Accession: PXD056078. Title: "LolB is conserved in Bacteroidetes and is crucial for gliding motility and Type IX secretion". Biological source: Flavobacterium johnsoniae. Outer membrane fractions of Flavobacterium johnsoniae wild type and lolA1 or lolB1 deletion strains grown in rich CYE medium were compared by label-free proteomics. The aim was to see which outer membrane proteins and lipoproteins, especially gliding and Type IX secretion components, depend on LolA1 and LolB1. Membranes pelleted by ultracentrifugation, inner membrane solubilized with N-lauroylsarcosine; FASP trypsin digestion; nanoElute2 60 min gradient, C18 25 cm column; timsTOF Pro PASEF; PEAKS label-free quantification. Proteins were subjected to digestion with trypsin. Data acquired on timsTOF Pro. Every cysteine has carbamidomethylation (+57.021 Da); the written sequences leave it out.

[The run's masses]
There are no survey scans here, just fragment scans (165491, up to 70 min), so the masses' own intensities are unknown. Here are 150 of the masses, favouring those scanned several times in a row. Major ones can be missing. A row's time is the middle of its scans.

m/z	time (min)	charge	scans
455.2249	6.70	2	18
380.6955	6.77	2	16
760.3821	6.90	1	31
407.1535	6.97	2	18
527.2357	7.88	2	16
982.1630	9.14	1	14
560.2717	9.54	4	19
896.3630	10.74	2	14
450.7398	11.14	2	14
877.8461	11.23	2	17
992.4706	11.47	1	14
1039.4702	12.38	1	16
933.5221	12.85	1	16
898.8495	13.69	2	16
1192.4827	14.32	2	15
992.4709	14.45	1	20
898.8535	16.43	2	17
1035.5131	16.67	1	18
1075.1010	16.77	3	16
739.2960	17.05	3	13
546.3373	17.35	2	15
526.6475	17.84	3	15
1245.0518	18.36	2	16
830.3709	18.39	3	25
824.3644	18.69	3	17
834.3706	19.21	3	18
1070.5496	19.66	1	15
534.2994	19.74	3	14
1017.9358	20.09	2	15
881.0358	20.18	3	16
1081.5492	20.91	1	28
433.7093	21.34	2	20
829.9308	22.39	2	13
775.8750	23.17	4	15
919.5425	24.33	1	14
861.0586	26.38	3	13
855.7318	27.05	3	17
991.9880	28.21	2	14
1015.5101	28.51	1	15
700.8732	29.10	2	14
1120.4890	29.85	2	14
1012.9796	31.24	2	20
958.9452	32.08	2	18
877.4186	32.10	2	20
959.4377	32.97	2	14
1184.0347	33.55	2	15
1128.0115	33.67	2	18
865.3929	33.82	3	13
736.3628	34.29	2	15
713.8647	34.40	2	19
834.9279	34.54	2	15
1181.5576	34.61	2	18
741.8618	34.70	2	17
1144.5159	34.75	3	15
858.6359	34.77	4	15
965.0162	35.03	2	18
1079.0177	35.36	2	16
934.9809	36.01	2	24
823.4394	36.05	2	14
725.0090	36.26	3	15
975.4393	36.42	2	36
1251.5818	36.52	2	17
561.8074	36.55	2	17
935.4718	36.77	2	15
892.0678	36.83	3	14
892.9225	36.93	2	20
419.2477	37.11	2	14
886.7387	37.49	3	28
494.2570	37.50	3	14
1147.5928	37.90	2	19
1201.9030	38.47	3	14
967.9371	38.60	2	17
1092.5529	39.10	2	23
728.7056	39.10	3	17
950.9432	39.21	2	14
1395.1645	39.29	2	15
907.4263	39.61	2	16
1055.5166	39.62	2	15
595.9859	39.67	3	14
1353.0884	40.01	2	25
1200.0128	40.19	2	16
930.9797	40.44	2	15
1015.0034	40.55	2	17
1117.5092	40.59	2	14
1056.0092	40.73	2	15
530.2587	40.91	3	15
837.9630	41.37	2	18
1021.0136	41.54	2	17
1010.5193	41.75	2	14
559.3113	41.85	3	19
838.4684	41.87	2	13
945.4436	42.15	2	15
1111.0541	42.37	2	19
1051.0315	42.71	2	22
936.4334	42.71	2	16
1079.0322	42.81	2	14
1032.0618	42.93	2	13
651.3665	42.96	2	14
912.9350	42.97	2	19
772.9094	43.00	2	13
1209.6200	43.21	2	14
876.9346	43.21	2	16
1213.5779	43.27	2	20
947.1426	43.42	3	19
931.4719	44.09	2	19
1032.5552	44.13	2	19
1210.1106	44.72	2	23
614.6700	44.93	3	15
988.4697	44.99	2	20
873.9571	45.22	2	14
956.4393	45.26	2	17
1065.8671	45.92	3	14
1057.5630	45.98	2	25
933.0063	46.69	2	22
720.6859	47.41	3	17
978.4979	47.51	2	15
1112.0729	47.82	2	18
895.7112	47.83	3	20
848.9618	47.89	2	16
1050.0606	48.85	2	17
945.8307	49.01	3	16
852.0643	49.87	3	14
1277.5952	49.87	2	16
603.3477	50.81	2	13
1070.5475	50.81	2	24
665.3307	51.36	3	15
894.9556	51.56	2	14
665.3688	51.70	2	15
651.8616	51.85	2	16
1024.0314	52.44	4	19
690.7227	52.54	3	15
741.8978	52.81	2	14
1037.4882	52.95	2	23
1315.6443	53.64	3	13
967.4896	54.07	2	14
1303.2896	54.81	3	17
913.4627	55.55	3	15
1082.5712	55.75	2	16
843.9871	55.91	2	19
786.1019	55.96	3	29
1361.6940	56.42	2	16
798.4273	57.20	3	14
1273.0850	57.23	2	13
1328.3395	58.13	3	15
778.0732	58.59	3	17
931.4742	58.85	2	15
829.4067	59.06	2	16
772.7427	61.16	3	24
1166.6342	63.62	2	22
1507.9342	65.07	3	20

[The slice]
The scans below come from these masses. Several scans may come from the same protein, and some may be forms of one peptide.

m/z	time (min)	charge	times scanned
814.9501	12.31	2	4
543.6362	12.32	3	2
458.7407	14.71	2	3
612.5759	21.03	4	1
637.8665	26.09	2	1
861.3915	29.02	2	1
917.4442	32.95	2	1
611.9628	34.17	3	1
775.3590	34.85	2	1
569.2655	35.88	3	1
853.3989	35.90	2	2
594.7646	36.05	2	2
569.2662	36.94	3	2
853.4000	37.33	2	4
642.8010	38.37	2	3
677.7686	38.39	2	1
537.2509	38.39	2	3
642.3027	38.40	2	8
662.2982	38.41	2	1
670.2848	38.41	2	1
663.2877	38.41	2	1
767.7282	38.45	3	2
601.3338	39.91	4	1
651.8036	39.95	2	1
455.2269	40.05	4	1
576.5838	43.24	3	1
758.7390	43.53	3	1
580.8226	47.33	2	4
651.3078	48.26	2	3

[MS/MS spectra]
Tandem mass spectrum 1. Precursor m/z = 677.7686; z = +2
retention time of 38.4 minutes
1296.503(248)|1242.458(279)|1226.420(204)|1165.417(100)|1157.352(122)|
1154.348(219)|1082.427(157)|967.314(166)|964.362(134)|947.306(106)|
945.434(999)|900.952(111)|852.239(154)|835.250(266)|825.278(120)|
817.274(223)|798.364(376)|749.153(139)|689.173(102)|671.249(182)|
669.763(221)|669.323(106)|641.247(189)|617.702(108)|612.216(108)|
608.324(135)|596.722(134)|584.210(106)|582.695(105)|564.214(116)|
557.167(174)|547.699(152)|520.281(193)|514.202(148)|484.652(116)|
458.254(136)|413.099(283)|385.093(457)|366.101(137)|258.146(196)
Interpretation: IDQFYDMIEK, carrying an iron(III) ion in place of three protons (+52.911 Da) at an undetermined site
Conf.: long shot
Matched peaks:
- y4, 520.281
- y6, 798.364
- y7, 945.434
- b4, 557.167
- b6, 835.250
- y2-H2O, 258.146
- y9-H2O++, 612.216

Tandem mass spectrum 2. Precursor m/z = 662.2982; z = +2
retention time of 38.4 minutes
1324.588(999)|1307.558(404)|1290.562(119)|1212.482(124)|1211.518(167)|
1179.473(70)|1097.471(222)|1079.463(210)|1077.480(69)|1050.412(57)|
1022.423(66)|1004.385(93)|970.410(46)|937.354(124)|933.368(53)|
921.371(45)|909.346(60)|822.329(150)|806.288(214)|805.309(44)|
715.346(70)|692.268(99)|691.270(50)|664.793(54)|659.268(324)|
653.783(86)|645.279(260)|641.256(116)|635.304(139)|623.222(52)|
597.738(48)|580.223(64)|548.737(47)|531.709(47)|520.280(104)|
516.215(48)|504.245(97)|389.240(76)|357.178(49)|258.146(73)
Interpretation: IDQFYDMIEK and a sodium ion in place of a proton (+21.982 Da), position not fixed by the fragments
Conf.: toss-up
Matched peaks:
- y3, 389.240
- y4, 520.280
- b3, 357.178
- b4, 504.245
- y2-H2O, 258.146
- y8-H2O, 1077.480
- precursor-NH3++, 653.783

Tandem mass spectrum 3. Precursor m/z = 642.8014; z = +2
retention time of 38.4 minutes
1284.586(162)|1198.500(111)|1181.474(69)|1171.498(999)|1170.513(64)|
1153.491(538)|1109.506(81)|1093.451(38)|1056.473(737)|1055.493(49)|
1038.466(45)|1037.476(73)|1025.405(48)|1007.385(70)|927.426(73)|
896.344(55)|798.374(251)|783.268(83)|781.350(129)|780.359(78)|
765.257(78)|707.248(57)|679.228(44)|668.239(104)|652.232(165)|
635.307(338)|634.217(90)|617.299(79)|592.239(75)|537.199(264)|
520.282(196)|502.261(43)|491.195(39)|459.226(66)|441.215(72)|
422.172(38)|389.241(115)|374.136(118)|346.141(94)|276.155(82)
Interpretation: IDQ(-17.03)FYDMIEK
Conf.: likely
Matched peaks:
- y2, 276.155
- y3, 389.241
- y4, 520.282
- y5, 635.307
- y6, 798.374
- y8, 1056.473
- y9, 1171.498
- b7, 896.344
- y4-H2O, 502.261
- y5-H2O, 617.299
- y6-H2O, 780.359
- y6-NH3, 781.350
- y7-H2O, 927.426
- y8-H2O, 1038.466
- y9-H2O, 1153.491
- precursor, 1284.586
- int DQ(-17.03)F, 374.136
- int Q(-17.03)FY, 422.172
- int DQ(-17.03)FY, 537.199

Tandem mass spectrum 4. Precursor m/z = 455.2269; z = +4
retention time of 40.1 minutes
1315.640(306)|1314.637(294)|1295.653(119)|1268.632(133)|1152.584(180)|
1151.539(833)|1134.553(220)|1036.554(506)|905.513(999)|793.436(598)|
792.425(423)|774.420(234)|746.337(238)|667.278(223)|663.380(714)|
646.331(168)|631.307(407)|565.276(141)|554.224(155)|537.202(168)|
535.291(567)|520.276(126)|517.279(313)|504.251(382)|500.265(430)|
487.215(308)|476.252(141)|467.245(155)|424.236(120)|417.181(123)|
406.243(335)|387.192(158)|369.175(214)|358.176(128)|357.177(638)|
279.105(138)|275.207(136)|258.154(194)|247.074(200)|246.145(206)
Interpretation: IDQFYDMIEKEMKK
Conf.: near certain
Matched peaks:
- y2, 275.207
- y3, 406.243
- y4, 535.291
- y5, 663.380
- y6, 792.425
- y7, 905.513
- y8, 1036.554
- y10, 1314.637
- b3, 357.177
- b4, 504.251
- y4-H2O, 517.279
- y6-H2O, 774.420
- y9-NH3, 1134.553
- b4-NH3, 487.215
- a4, 476.252
- int DM, 247.074
- int DQFY, 554.224
- y10 iso1, 1315.640

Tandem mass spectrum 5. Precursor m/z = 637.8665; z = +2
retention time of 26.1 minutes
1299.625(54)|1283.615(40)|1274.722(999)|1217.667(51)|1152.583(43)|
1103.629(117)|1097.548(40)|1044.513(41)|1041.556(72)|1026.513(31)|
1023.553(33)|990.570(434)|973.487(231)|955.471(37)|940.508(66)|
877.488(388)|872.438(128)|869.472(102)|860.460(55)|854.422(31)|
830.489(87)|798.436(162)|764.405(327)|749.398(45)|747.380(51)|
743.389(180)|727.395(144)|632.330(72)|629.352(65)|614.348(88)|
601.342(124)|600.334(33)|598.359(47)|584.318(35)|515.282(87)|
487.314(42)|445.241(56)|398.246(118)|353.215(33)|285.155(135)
Interpretation: GNILLYRPSNK
Conf.: near certain
Matched peaks:
- y4, 445.241
- y5, 601.342
- y6, 764.405
- y7, 877.488
- y8, 990.570
- b3, 285.155
- b7, 830.489
- y5-NH3, 584.318
- y6-NH3, 747.380
- y7-NH3, 860.460
- precursor-NH3++, 629.352
- precursor, 1274.722
Probable second peptide in the scan: KAVVAEEAAATEEVEAAPK [z=3] - y5 515.282, b6 598.359, y6 614.348, b7 727.395, y7 743.389, b8 798.436, b9 869.472, y8 872.438, b10 940.508, y9 973.487, b11 1041.556

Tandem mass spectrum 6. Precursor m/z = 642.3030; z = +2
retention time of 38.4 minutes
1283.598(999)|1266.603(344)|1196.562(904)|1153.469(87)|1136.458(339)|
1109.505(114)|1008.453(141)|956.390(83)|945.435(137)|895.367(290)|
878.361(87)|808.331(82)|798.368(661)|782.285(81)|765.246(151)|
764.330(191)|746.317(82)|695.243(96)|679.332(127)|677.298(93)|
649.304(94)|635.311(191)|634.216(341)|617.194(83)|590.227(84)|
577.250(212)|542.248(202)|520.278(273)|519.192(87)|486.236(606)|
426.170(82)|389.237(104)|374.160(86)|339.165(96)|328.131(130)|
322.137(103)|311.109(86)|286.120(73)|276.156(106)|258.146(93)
Interpretation: ID(-18.01)QFYDMIEK
Conf.: very likely
Matched peaks:
- y2, 276.156
- y3, 389.237
- y4, 520.278
- y5, 635.311
- y6, 798.368
- y7, 945.435
- b3, 339.165
- b4, 486.236
- b5, 649.304
- b6, 764.330
- b7, 895.367
- b8, 1008.453
- y2-H2O, 258.146
- y9-NH3, 1153.469
- y9-NH3++, 577.250
- b3-NH3, 322.137
- b6-H2O, 746.317
- precursor, 1283.598
- int FYD, 426.170

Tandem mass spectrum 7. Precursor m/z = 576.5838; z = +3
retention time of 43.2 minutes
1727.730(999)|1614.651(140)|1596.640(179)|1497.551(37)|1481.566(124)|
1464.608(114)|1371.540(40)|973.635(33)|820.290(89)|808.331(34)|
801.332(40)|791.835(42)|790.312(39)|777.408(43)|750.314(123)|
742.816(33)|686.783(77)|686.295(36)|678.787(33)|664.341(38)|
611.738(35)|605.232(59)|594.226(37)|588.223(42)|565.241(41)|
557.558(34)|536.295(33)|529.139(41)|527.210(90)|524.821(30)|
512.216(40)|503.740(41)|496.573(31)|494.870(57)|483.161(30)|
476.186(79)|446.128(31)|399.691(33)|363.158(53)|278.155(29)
Interpretation: IDQFYDMIEKEMK, carrying a calcium ion in place of two protons (+37.947 Da) at an undetermined site
Conf.: very likely
Matched peaks:
- y2, 278.155
- y5, 664.341
- y6, 777.408
- y10, 1371.540
- y10++, 686.295
- y11++, 750.314
- y12, 1614.651
- b6, 820.290
- y12-H2O, 1596.640
- precursor, 1727.730

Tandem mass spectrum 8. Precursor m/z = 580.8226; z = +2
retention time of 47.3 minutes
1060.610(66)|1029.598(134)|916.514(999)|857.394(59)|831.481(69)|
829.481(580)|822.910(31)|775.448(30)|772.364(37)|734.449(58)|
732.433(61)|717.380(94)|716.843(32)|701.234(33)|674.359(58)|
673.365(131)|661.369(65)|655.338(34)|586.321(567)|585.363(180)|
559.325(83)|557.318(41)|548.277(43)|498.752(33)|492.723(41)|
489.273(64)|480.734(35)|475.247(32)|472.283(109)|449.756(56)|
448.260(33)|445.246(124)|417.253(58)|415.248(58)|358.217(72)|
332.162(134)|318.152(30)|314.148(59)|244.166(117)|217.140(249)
Interpretation: MLSPFLLDPK
Conf.: near certain
Matched peaks:
- y2, 244.166
- y4, 472.283
- y5, 585.363
- y6, 732.433
- y7, 829.481
- y7++, 415.248
- y8, 916.514
- y9, 1029.598
- b3, 332.162
- y8-H2O++, 449.756
- b3-H2O, 314.148
- a2, 217.140
- int LSPF, 445.246
- int FLLD, 489.273
- int PFLLD, 586.321

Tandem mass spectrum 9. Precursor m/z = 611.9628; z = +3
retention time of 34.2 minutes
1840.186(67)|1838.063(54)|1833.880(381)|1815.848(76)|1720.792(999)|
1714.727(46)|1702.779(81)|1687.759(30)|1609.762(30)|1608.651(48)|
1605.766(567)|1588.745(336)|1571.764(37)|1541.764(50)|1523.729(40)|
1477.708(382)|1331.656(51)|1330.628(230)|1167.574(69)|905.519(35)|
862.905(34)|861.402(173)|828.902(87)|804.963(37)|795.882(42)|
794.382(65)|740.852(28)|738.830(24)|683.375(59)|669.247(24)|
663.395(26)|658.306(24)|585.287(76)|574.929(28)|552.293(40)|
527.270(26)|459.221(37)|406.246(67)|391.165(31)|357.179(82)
Against scan 4, this peptide measures about 15.99 Da heavier. The peaks in common include scan 4's b3, y3, y5 and y7. Moved by the same mass: scan 4's y10 to 1330.628.
Interpretation: IDQFYDM(+15.99)IEKEMKK
Conf.: near certain
Matched peaks:
- y3, 406.246
- y5, 663.395
- y7, 905.519
- y9, 1167.574
- y10, 1330.628
- y11, 1477.708
- y12, 1605.766
- y13, 1720.792
- b3, 357.179
- b13, 1687.759
- y12-CH4SO, 1541.764
- y12-NH3, 1588.745
- y12-H2O++, 794.382
- y13-H2O, 1702.779
- precursor, 1833.880

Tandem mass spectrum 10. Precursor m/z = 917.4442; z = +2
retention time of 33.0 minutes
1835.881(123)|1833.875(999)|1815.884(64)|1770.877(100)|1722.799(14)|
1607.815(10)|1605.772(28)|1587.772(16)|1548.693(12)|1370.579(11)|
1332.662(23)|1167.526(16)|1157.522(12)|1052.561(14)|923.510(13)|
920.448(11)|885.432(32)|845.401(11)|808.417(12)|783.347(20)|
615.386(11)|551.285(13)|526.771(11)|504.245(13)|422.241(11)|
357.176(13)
Against scan 4, the neutral mass is about 16.00 Da heavier. The peaks in common include that scan's b3 and b4. Moved by the same mass: scan 4's y3 to 422.241, y4 to 551.285, y6 to 808.417, y8 to 1052.561.
Interpretation: IDQFYDMIEKEM(+15.99)KK
Conf.: very likely
Matched peaks:
- y3, 422.241
- y4, 551.285
- y6, 808.417
- y8, 1052.561
- y8++, 526.771
- y12, 1605.772
- b3, 357.176
- b4, 504.245
- y12-H2O, 1587.772
- precursor, 1833.875

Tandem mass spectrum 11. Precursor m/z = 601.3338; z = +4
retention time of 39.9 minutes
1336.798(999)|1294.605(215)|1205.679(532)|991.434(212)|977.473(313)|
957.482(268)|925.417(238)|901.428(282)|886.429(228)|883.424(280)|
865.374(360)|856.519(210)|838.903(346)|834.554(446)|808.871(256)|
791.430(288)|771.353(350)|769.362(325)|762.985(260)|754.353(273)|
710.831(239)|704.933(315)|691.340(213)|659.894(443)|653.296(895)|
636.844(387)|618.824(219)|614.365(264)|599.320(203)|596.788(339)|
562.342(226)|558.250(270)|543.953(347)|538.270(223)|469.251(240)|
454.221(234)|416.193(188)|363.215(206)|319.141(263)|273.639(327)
Interpretation: KFDFDTQIALTNSSIVIPHKK
Conf.: very likely
Matched peaks:
- y7, 834.554
- y12, 1336.798
- b4, 538.270
- b5, 653.296
- b6, 754.353
- y12-H2O++, 659.894
- b7-NH3, 865.374
- b8-H2O, 977.473
- int PHK, 363.215

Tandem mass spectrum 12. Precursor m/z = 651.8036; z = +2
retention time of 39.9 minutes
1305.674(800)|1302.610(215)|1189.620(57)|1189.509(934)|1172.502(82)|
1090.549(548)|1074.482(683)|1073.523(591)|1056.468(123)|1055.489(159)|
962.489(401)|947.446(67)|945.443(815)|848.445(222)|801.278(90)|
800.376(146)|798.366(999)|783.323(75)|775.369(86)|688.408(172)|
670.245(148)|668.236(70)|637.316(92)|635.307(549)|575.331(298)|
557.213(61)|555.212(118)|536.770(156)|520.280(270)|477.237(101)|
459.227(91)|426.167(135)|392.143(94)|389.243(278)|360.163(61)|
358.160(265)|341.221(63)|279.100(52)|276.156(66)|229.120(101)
Compared with scan 6, the neutral mass is about 19.00 Da heavier. The peaks in common include scan 6's y2, y3, y4, y5, y6 and y7. Shifted by that mass: scan 6's b3 to 358.160, b6 to 783.323.
Interpretation: IDQ(+0.98)FYDMIEK
Conf.: near certain
Matched peaks:
- y2, 276.156
- y3, 389.243
- y4, 520.280
- y5, 635.307
- y6, 798.366
- y7, 945.443
- y8, 1074.482
- y9, 1189.509
- b2, 229.120
- b3, 358.160
- b6, 783.323
- y8-H2O, 1056.468
- y9-NH3, 1172.502
- int YD, 279.100
- int DQ(+0.98)F, 392.143
- int FYD, 426.167
- int DQ(+0.98)FY, 555.212

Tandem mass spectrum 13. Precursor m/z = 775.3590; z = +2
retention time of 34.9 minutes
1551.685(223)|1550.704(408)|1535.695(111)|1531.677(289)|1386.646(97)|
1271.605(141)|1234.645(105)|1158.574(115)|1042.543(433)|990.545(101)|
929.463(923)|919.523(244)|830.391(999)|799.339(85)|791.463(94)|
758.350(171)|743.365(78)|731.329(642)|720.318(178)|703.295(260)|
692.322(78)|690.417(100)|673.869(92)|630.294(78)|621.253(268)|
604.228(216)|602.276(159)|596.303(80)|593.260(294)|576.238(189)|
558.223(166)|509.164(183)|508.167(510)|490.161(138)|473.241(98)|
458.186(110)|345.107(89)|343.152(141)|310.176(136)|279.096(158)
Interpretation: YDNDLVVEEYYK
Conf.: near certain
Matched peaks:
- y2, 310.176
- y3, 473.241
- y4, 602.276
- y5, 731.329
- y6, 830.391
- y7, 929.463
- y8, 1042.543
- y10, 1271.605
- y11, 1386.646
- b2, 279.096
- b4, 508.167
- b5, 621.253
- b6, 720.318
- b4-H2O, 490.161
- b5-NH3, 604.228
- b6-NH3, 703.295
- a5, 593.260
- a6, 692.322
- int DNDL, 458.186
Probable second peptide in the scan: AMIDQAQTLTLTSR [z=2] - b6 630.294, y6 690.417, b7 758.350, y7 791.463, y8 919.523

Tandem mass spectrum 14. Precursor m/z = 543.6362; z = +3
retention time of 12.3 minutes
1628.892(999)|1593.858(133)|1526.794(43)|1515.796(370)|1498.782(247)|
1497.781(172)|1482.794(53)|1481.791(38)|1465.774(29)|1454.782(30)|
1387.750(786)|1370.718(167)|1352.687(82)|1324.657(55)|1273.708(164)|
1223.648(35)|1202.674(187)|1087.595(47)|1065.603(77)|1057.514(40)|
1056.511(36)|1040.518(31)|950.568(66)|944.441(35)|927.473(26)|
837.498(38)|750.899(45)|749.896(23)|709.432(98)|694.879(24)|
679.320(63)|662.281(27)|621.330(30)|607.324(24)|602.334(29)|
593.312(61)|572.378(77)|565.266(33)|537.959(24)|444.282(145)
Interpretation: IQNAHDLQHKPSIK
Conf.: near certain
Matched peaks:
- y4, 444.282
- y5, 572.378
- y6, 709.432
- y7, 837.498
- y8, 950.568
- y9, 1065.603
- y10, 1202.674
- y11, 1273.708
- y12, 1387.750
- y13, 1515.796
- b6, 679.320
- b9, 1057.514
- b10++, 593.312
- b13, 1482.794
- y12-NH3, 1370.718
- y13-H2O, 1497.781
- y13-NH3, 1498.782
- y13-NH3++, 749.896
- b6-NH3, 662.281
- b12-NH3, 1352.687
- b13-NH3, 1465.774
- a13, 1454.782
- precursor-NH3+++, 537.959
- precursor, 1628.892

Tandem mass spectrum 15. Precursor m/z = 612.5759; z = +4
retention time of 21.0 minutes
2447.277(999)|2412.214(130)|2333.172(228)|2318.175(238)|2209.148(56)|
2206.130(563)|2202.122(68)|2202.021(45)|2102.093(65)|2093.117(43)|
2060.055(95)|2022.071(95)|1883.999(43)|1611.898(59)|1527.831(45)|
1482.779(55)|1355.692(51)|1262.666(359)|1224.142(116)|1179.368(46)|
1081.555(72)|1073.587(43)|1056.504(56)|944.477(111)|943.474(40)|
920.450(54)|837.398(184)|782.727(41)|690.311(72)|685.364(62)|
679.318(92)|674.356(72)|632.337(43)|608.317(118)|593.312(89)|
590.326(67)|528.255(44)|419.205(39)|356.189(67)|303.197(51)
Against scan 14, this peptide measures about 818.39 Da heavier. Shared peaks include scan 14's b6, b10++ and b13. Shifted by that mass: that scan's y4 to 1262.666 (y11 here), y6 to 1527.831 (y13 here), y9 to 1883.999 (y16 here), y12 to 2206.130 (y19 here).
Interpretation: IQNAHDLQHKPSIKFEEEGVK
Conf.: near certain
Matched peaks:
- y3, 303.197
- y7, 837.398
- y7++, 419.205
- y11, 1262.666
- y13, 1527.831
- y15+++, 590.326
- y16, 1883.999
- y17+++, 674.356
- y19, 2206.130
- b3, 356.189
- b6, 679.318
- b8, 920.450
- b10++, 593.312
- b12++, 685.364
- b13, 1482.779
- b19, 2202.122
- precursor-NH3++++, 608.317
- precursor++, 1224.142
- precursor, 2447.277

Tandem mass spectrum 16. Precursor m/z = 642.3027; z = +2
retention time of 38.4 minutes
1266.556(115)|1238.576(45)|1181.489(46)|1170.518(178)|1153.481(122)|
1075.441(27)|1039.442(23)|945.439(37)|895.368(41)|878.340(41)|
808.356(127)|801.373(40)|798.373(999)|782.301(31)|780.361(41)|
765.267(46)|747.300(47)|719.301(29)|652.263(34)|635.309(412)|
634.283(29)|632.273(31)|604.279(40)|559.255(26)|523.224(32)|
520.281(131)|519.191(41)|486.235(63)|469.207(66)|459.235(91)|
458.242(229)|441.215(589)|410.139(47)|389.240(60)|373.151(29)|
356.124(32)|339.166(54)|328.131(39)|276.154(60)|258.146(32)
Same precursor as scan 6 and at about the same time. Shared peaks include scan 6's b4, b7, y2, y3, y4, y5, y6 and y7.
Interpretation: ID(-18.01)QFYDMIEK
Conf.: very likely
Matched peaks:
- y2, 276.154
- y3, 389.240
- y4, 520.281
- y5, 635.309
- y6, 798.373
- y7, 945.439
- y9, 1170.518
- b3, 339.166
- b4, 486.235
- b7, 895.368
- y2-H2O, 258.146
- y6-H2O, 780.361
- y9-NH3, 1153.481
- b4-NH3, 469.207
- b5-NH3, 632.273
- b6-NH3, 747.300
- b7-NH3, 878.340
- a4, 458.242
- int D(-18.01)QF, 373.151
- int YDM, 410.139
- int YDMI, 523.224

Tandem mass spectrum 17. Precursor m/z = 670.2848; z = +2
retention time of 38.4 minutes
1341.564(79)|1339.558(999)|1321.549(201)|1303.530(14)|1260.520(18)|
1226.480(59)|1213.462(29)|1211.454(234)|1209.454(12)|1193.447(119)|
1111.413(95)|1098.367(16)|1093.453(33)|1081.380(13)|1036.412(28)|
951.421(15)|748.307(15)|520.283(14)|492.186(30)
Interpretation: IDQFYDMIEK and a calcium ion in place of two protons (+37.947 Da), position not fixed by the fragments
Conf.: toss-up
Matched peaks:
- y4, 520.283
- y9, 1226.480
- b9, 1193.447
- y8-H2O, 1093.453
- y9-NH3, 1209.454
- precursor, 1339.558

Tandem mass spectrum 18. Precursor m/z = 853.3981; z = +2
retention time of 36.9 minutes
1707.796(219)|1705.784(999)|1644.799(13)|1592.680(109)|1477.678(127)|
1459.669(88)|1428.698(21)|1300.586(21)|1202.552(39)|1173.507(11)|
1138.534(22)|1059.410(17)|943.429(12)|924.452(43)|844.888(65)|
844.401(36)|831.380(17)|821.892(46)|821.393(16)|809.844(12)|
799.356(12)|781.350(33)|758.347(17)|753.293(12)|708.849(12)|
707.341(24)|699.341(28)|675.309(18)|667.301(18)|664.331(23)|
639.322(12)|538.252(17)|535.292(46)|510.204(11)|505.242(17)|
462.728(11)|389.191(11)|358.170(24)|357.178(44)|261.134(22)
Against scan 9, this peptide measures about 128.08 Da lighter. Shared peaks include that scan's b3. Shifted by that mass: scan 9's y10 to 1202.552 (y9 here), y12 to 1477.678 (y11 here), y13 to 1592.680 (y12 here).
Interpretation: IDQFYDM(+15.99)IEKEMK
Conf.: near certain
Matched peaks:
- y4, 535.292
- y5, 664.331
- y7, 924.452
- y7++, 462.728
- y9, 1202.552
- y10++, 675.309
- y11, 1477.678
- y12, 1592.680
- b3, 357.178
- b5, 667.301
- y3-H2O, 389.191
- y11-H2O, 1459.669
- precursor-CH4SO++, 821.393
- precursor-H2O++, 844.401
- precursor-NH3++, 844.888
- precursor, 1705.784

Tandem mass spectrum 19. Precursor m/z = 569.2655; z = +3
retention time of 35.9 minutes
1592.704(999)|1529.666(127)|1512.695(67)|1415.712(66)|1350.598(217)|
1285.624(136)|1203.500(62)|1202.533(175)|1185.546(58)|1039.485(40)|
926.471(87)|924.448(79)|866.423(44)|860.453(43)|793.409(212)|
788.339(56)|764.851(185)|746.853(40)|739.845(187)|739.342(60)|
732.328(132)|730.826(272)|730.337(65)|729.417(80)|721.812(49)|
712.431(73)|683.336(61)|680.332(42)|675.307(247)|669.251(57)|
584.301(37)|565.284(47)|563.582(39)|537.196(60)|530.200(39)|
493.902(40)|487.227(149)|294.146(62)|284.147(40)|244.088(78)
Same neutral mass as scan 18, in a different charge state. A modification may sit on another residue here, which would move the fragments between the two sites. Recurring here: scan 18's y7, y9, y10++ and y12.
Interpretation: IDQFYDMIEKEM(+15.99)K
Conf.: near certain
Matched peaks:
- y2, 294.146
- y5, 680.332
- y6, 793.409
- y7, 924.448
- y8, 1039.485
- y9, 1202.533
- y10++, 675.307
- y11++, 739.342
- y12, 1592.704
- y7-CH4SO, 860.453
- y11-H2O++, 730.337
- y11-NH3++, 730.826
- y12-NH3++, 788.339
- b4-NH3, 487.227
- precursor-NH3+++, 563.582

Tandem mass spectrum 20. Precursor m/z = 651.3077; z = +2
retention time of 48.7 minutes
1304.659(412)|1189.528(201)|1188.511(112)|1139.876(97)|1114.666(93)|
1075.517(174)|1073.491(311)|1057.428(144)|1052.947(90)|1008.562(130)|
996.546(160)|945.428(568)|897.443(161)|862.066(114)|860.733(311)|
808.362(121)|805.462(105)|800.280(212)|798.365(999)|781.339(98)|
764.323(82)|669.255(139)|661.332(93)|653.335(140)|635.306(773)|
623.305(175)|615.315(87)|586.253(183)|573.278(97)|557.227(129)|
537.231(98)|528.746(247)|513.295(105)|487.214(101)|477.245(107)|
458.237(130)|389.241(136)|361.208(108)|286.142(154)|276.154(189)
Compared with scan 12, this peptide measures about 0.99 Da lighter. The peaks in common include scan 12's y2, y3, y5, y6 and y7. Moved by the same mass: that scan's y8 to 1073.491, y9 to 1188.511.
Interpretation: IDQFYDMIEK
Conf.: near certain
Matched peaks:
- y2, 276.154
- y3, 389.241
- y5, 635.306
- y6, 798.365
- y7, 945.428
- y8, 1073.491
- y9, 1188.511
- y6-NH3, 781.339
- y8-NH3++, 528.746
- y9-NH3++, 586.253
- b4-NH3, 487.214
- b6-H2O, 764.323

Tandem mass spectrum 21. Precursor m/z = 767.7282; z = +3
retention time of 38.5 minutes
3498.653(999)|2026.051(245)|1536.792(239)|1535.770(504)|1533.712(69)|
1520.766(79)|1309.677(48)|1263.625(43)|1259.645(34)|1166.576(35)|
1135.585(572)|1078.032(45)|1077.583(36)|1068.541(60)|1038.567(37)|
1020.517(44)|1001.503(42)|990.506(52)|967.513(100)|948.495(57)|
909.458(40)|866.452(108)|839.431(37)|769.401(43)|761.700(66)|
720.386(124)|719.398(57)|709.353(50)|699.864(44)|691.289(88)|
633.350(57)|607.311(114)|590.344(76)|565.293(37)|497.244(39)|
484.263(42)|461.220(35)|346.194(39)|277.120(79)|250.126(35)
Interpretation: FEEEGVKVTFPATFESDKIK
Conf.: near certain
Matched peaks:
- y5, 590.344
- y6, 719.398
- y7, 866.452
- y8, 967.513
- y8++, 484.263
- y9, 1038.567
- y10, 1135.585
- y17++, 948.495
- b2, 277.120
- b6, 691.289
- b10, 1166.576
- b11, 1263.625
- b19++, 1078.032
- y9-H2O, 1020.517
- y19-H2O++, 1068.541
- b9-H2O, 1001.503
- b13-H2O++, 709.353

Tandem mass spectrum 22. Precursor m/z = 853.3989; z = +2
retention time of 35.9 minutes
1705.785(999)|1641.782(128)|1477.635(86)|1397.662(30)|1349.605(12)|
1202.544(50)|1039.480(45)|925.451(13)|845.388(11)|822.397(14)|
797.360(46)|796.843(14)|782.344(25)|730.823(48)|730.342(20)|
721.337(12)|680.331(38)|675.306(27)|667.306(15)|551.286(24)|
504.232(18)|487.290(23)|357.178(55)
Same precursor as scan 18. A modification may sit on another residue here, which would move the fragments between the two sites. Recurring here: scan 18's b3, b5, y9 and y10++.
Interpretation: IDQFYDMIEKEM(+15.99)K
Conf.: near certain
Matched peaks:
- y4, 551.286
- y5, 680.331
- y8, 1039.480
- y9, 1202.544
- y10, 1349.605
- y10++, 675.306
- y12++, 796.843
- b3, 357.178
- b5, 667.306
- b6, 782.344
- y4-CH4SO, 487.290
- y11-H2O++, 730.342
- y11-NH3++, 730.823
- precursor, 1705.785

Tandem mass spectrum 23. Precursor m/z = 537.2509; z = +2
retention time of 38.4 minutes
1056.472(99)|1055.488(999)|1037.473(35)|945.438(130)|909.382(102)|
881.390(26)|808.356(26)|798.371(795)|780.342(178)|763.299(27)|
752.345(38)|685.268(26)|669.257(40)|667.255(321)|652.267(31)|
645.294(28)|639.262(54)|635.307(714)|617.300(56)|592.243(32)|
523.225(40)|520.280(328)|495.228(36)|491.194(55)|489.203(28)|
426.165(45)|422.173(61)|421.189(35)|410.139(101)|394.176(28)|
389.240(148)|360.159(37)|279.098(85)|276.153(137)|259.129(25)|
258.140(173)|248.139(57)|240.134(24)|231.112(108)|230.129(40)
Compared with scan 20, the neutral mass is about 228.11 Da lighter. Recurring here: scan 20's y2, y3, y5, y6 and y7.
Interpretation: QFYDMIEK
Conf.: near certain
Matched peaks:
- y2, 276.153
- y3, 389.240
- y4, 520.280
- y5, 635.307
- y6, 798.371
- y7, 945.438
- b5, 685.268
- y2-NH3, 259.129
- y5-H2O, 617.300
- b3-H2O, 421.189
- b3-NH3, 422.173
- b5-H2O, 667.255
- b6-H2O, 780.342
- b7-H2O, 909.382
- a2, 248.139
- int YD, 279.098
- int DMI, 360.159
- int YDM, 410.139
- int FYD, 426.165
- int DMIE, 489.203
- int YDMI, 523.225

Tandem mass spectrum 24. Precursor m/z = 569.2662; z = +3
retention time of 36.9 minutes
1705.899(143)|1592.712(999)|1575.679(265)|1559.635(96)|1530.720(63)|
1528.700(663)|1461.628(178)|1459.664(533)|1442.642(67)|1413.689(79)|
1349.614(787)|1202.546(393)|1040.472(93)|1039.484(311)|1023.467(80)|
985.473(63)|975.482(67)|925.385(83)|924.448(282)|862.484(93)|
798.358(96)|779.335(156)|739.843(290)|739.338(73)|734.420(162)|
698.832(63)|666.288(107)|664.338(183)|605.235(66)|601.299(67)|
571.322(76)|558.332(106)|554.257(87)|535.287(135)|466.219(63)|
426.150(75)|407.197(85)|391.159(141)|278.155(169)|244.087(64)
Same precursor as scan 19. A modification may sit on another residue here, which would move the fragments between the two sites. Recurring here: scan 19's y7, y8, y9, y11++ and y12.
Interpretation: IDQFYDM(+15.99)IEKEMK
Conf.: near certain
Matched peaks:
- y2, 278.155
- y3, 407.197
- y4, 535.287
- y5, 664.338
- y7, 924.448
- y8, 1039.484
- y9, 1202.546
- y10, 1349.614
- y11++, 739.338
- y12, 1592.712
- y8-CH4SO, 975.482
- y11-H2O, 1459.664
- y12-CH4SO, 1528.700
- y12-NH3, 1575.679
- int DQF, 391.159

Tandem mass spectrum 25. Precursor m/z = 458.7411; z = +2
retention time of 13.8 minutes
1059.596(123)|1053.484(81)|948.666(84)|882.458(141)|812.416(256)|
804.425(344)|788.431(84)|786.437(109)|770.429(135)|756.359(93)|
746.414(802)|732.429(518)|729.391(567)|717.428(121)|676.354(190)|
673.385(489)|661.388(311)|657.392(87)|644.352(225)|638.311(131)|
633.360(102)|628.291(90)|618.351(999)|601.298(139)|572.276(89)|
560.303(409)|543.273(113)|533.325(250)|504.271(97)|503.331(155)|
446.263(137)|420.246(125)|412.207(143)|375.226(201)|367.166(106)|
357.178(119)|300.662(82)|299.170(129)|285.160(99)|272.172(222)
Interpretation: NEINAVEK
Conf.: near certain
Matched peaks:
- y3, 375.226
- y4, 446.263
- y5, 560.303
- y6, 673.385
- b3, 357.178
- y5-NH3, 543.273

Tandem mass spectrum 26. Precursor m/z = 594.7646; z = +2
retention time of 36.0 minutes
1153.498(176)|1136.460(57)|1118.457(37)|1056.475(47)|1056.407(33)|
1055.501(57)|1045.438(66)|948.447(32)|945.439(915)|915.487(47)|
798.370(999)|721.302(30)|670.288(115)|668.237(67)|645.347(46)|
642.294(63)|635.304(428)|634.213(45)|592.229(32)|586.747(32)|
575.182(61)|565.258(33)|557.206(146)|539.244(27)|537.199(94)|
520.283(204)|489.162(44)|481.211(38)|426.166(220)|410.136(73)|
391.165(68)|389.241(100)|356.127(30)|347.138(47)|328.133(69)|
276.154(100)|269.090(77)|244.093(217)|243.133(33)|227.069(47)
Against scan 20, the neutral mass is about 113.09 Da lighter. Recurring here: that scan's y2, y3, y5, y6 and y7.
Interpretation: DQFYDMIEK
Conf.: near certain
Matched peaks:
- y2, 276.154
- y3, 389.241
- y4, 520.283
- y5, 635.304
- y6, 798.370
- y7, 945.439
- b2, 244.093
- b3, 391.165
- y8-H2O, 1055.501
- y8-NH3, 1056.475
- b2-NH3, 227.069
- b4-NH3, 537.199
- int IE, 243.133
- int YDM, 410.136
- int FYD, 426.166
- int FYDM, 557.206

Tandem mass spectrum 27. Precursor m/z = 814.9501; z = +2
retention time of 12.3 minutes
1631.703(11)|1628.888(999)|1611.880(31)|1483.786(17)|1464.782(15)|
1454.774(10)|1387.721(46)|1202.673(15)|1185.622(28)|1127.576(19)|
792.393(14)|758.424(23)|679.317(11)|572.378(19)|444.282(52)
Same neutral mass as scan 14, in a different charge state and at about the same time. Recurring here: scan 14's b6, y4, y5, y10 and y12.
Interpretation: IQNAHDLQHKPSIK
Conf.: very likely
Matched peaks:
- y4, 444.282
- y5, 572.378
- y10, 1202.673
- y12, 1387.721
- b6, 679.317
- b7, 792.393
- b10, 1185.622
- b13-H2O, 1464.782
- precursor, 1628.888

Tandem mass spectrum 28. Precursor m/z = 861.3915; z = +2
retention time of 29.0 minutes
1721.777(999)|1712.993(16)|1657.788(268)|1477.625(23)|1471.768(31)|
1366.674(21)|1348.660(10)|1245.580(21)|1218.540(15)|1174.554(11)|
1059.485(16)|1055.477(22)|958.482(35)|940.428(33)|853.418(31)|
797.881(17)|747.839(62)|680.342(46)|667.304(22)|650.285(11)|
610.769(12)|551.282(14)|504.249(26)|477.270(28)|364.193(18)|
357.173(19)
Relative to scan 22, this peptide measures about 15.99 Da heavier. Shared peaks include that scan's b3, b5 and y4. Shifted by that mass: scan 22's y8 to 1055.477, y9 to 1218.540.
Interpretation: IDQFYDM(+15.99)IEKEM(+15.99)K
Conf.: very likely
Matched peaks:
- y4, 551.282
- y8, 1055.477
- y9, 1218.540
- b3, 357.173
- b4, 504.249
- b5, 667.304
- b5-NH3, 650.285
- precursor, 1721.777

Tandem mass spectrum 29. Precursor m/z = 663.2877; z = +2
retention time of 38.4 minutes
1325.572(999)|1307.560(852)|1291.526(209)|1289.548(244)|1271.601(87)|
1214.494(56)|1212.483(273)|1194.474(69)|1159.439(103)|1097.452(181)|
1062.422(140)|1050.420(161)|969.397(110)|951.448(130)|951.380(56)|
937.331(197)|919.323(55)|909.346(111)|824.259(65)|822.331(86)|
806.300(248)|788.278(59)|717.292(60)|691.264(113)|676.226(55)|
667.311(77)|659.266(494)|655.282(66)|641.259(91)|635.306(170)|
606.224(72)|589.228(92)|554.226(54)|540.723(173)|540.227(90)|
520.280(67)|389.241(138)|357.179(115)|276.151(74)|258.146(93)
Relative to scan 20, the neutral mass is about 23.96 Da heavier. Recurring here: scan 20's y3. Moved by the same mass: scan 20's y5 to 659.266, y6 to 822.331, y7 to 969.397, y8 to 1097.452, y9 to 1212.483.
Interpretation: IDQFYDMIEK + an aluminium ion in place of three protons (+23.958 Da) (site open)
Conf.: very likely
Matched peaks:
- y3, 389.241
- y4, 520.280
- y5, 659.266
- y6, 822.331
- y7, 969.397
- y8, 1097.452
- y9, 1212.483
- b3, 357.179
- b5, 667.311
- b6, 806.300
- b7, 937.331
- b8, 1050.420
- y2-H2O, 258.146
- y5-H2O, 641.259
- y7-H2O, 951.380
- y8-H2O++, 540.227
- y8-NH3++, 540.723
- y9-H2O, 1194.474
- b6-H2O, 788.278
- b7-H2O, 919.323
- a7, 909.346
- precursor, 1325.572
- int DQFY, 554.226

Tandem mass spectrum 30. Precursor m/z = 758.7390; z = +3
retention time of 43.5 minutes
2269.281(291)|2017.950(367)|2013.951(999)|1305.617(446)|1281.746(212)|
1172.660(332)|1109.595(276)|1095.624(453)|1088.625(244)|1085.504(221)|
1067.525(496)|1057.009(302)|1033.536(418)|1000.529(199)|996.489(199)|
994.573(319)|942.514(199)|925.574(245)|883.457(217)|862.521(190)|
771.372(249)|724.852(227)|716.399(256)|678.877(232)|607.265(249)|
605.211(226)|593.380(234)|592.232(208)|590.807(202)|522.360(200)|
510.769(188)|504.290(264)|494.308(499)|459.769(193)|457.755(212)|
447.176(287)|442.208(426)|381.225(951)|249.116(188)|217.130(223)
Interpretation: KFDFDTQIALTNSSIVIPHK
Conf.: very likely
Matched peaks:
- y3, 381.225
- y4, 494.308
- y5, 593.380
- y9, 994.573
- y10, 1095.624
- y17++, 942.514
- y8-H2O, 862.521

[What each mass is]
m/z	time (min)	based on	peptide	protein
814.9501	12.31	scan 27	IQNAHDLQHKPSIK	Cytochrome C oxidase Cbb3 (A5FGU4)
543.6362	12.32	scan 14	IQNAHDLQHKPSIK	Cytochrome C oxidase Cbb3 (A5FGU4)
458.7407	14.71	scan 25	NEINAVEK	MFS transporter, PAT family, beta-lactamase induction signal transducer AmpG (A0A1M5Q0I9)
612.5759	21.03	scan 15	IQNAHDLQHKPSIKFEEEGVK	Cytochrome C oxidase Cbb3 (A5FGU4)
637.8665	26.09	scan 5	GNILLYRPSNK	Cytochrome C oxidase Cbb3 (A5FGU4)
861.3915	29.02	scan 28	IDQFYDM(+15.99)IEKEM(+15.99)K	Chemotaxis protein MotB (A0A1M5SNU0)
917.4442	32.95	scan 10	IDQFYDMIEKEM(+15.99)KK	Chemotaxis protein MotB (A0A1M5SNU0)
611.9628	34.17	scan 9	IDQFYDM(+15.99)IEKEMKK	Chemotaxis protein MotB (A0A1M5SNU0)
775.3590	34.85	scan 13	YDNDLVVEEYYK	Cytochrome C oxidase Cbb3 (A5FGU4)
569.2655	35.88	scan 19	IDQFYDMIEKEM(+15.99)K	Chemotaxis protein MotB (A0A1M5SNU0)
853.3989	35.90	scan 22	IDQFYDMIEKEM(+15.99)K	Chemotaxis protein MotB (A0A1M5SNU0)
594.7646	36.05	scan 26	DQFYDMIEK	Chemotaxis protein MotB (A0A1M5SNU0)
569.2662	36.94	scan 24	IDQFYDM(+15.99)IEKEMK	Chemotaxis protein MotB (A0A1M5SNU0)
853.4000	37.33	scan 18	IDQFYDM(+15.99)IEKEMK	Chemotaxis protein MotB (A0A1M5SNU0)
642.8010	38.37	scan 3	IDQ(-17.03)FYDMIEK (uncertain)	Chemotaxis protein MotB (A0A1M5SNU0), if the peptide is right
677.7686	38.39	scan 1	IDQFYDMIEK with an iron(III) ion in place of three protons (+52.911 Da); the site is not settled (only a guess)	Chemotaxis protein MotB (A0A1M5SNU0), if the peptide is right
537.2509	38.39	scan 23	QFYDMIEK	Chemotaxis protein MotB (A0A1M5SNU0)
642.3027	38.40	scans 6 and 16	ID(-18.01)QFYDMIEK	Chemotaxis protein MotB (A0A1M5SNU0)
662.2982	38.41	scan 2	IDQFYDMIEK, carrying a sodium ion in place of a proton (+21.982 Da) at an undetermined site (only a guess)	Chemotaxis protein MotB (A0A1M5SNU0), if the peptide is right
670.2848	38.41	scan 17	IDQFYDMIEK + a calcium ion in place of two protons (+37.947 Da) (site open) (only a guess)	Chemotaxis protein MotB (A0A1M5SNU0), if the peptide is right
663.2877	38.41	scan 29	IDQFYDMIEK with an aluminium ion in place of three protons (+23.958 Da) (unlocalised)	Chemotaxis protein MotB (A0A1M5SNU0)
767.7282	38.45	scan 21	FEEEGVKVTFPATFESDKIK	Cytochrome C oxidase Cbb3 (A5FGU4)
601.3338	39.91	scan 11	KFDFDTQIALTNSSIVIPHKK	Cytochrome C oxidase Cbb3 (A5FGU4)
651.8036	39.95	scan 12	IDQ(+0.98)FYDMIEK	Chemotaxis protein MotB (A0A1M5SNU0)
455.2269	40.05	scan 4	IDQFYDMIEKEMKK	Chemotaxis protein MotB (A0A1M5SNU0)
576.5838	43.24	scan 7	IDQFYDMIEKEMK and a calcium ion in place of two protons (+37.947 Da), position not fixed by the fragments	Chemotaxis protein MotB (A0A1M5SNU0)
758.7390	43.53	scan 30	KFDFDTQIALTNSSIVIPHK	Cytochrome C oxidase Cbb3 (A5FGU4)
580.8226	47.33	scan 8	MLSPFLLDPK	MFS transporter, PAT family, beta-lactamase induction signal transducer AmpG (A0A1M5Q0I9)
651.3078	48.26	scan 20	IDQFYDMIEK	Chemotaxis protein MotB (A0A1M5SNU0)

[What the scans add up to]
- Scans 4, 6, 7, 9, 10, 12, 16, 18, 19, 20, 22, 23, 24, 26, 28 and 29: 5 peptides of Chemotaxis protein MotB (SAMN05444388_11065, A0A1M5SNU0). These scans cover residues 261-274 of its 277 residues. Scans 1, 2, 3 and 17 may belong here too.
- Scans 5, 11, 13, 14, 15, 21, 27 and 30: 7 peptides of Cytochrome C oxidase Cbb3 (Fjoh_2540, A5FGU4). These scans cover residues 33-44 and 56-121 of its 149 residues.
- Scans 8 and 25: 2 peptides of MFS transporter, PAT family, beta-lactamase induction signal transducer AmpG (SAMN05444388_106143, A0A1M5Q0I9). These scans cover residues 197-204 and 246-255 of its 423 residues.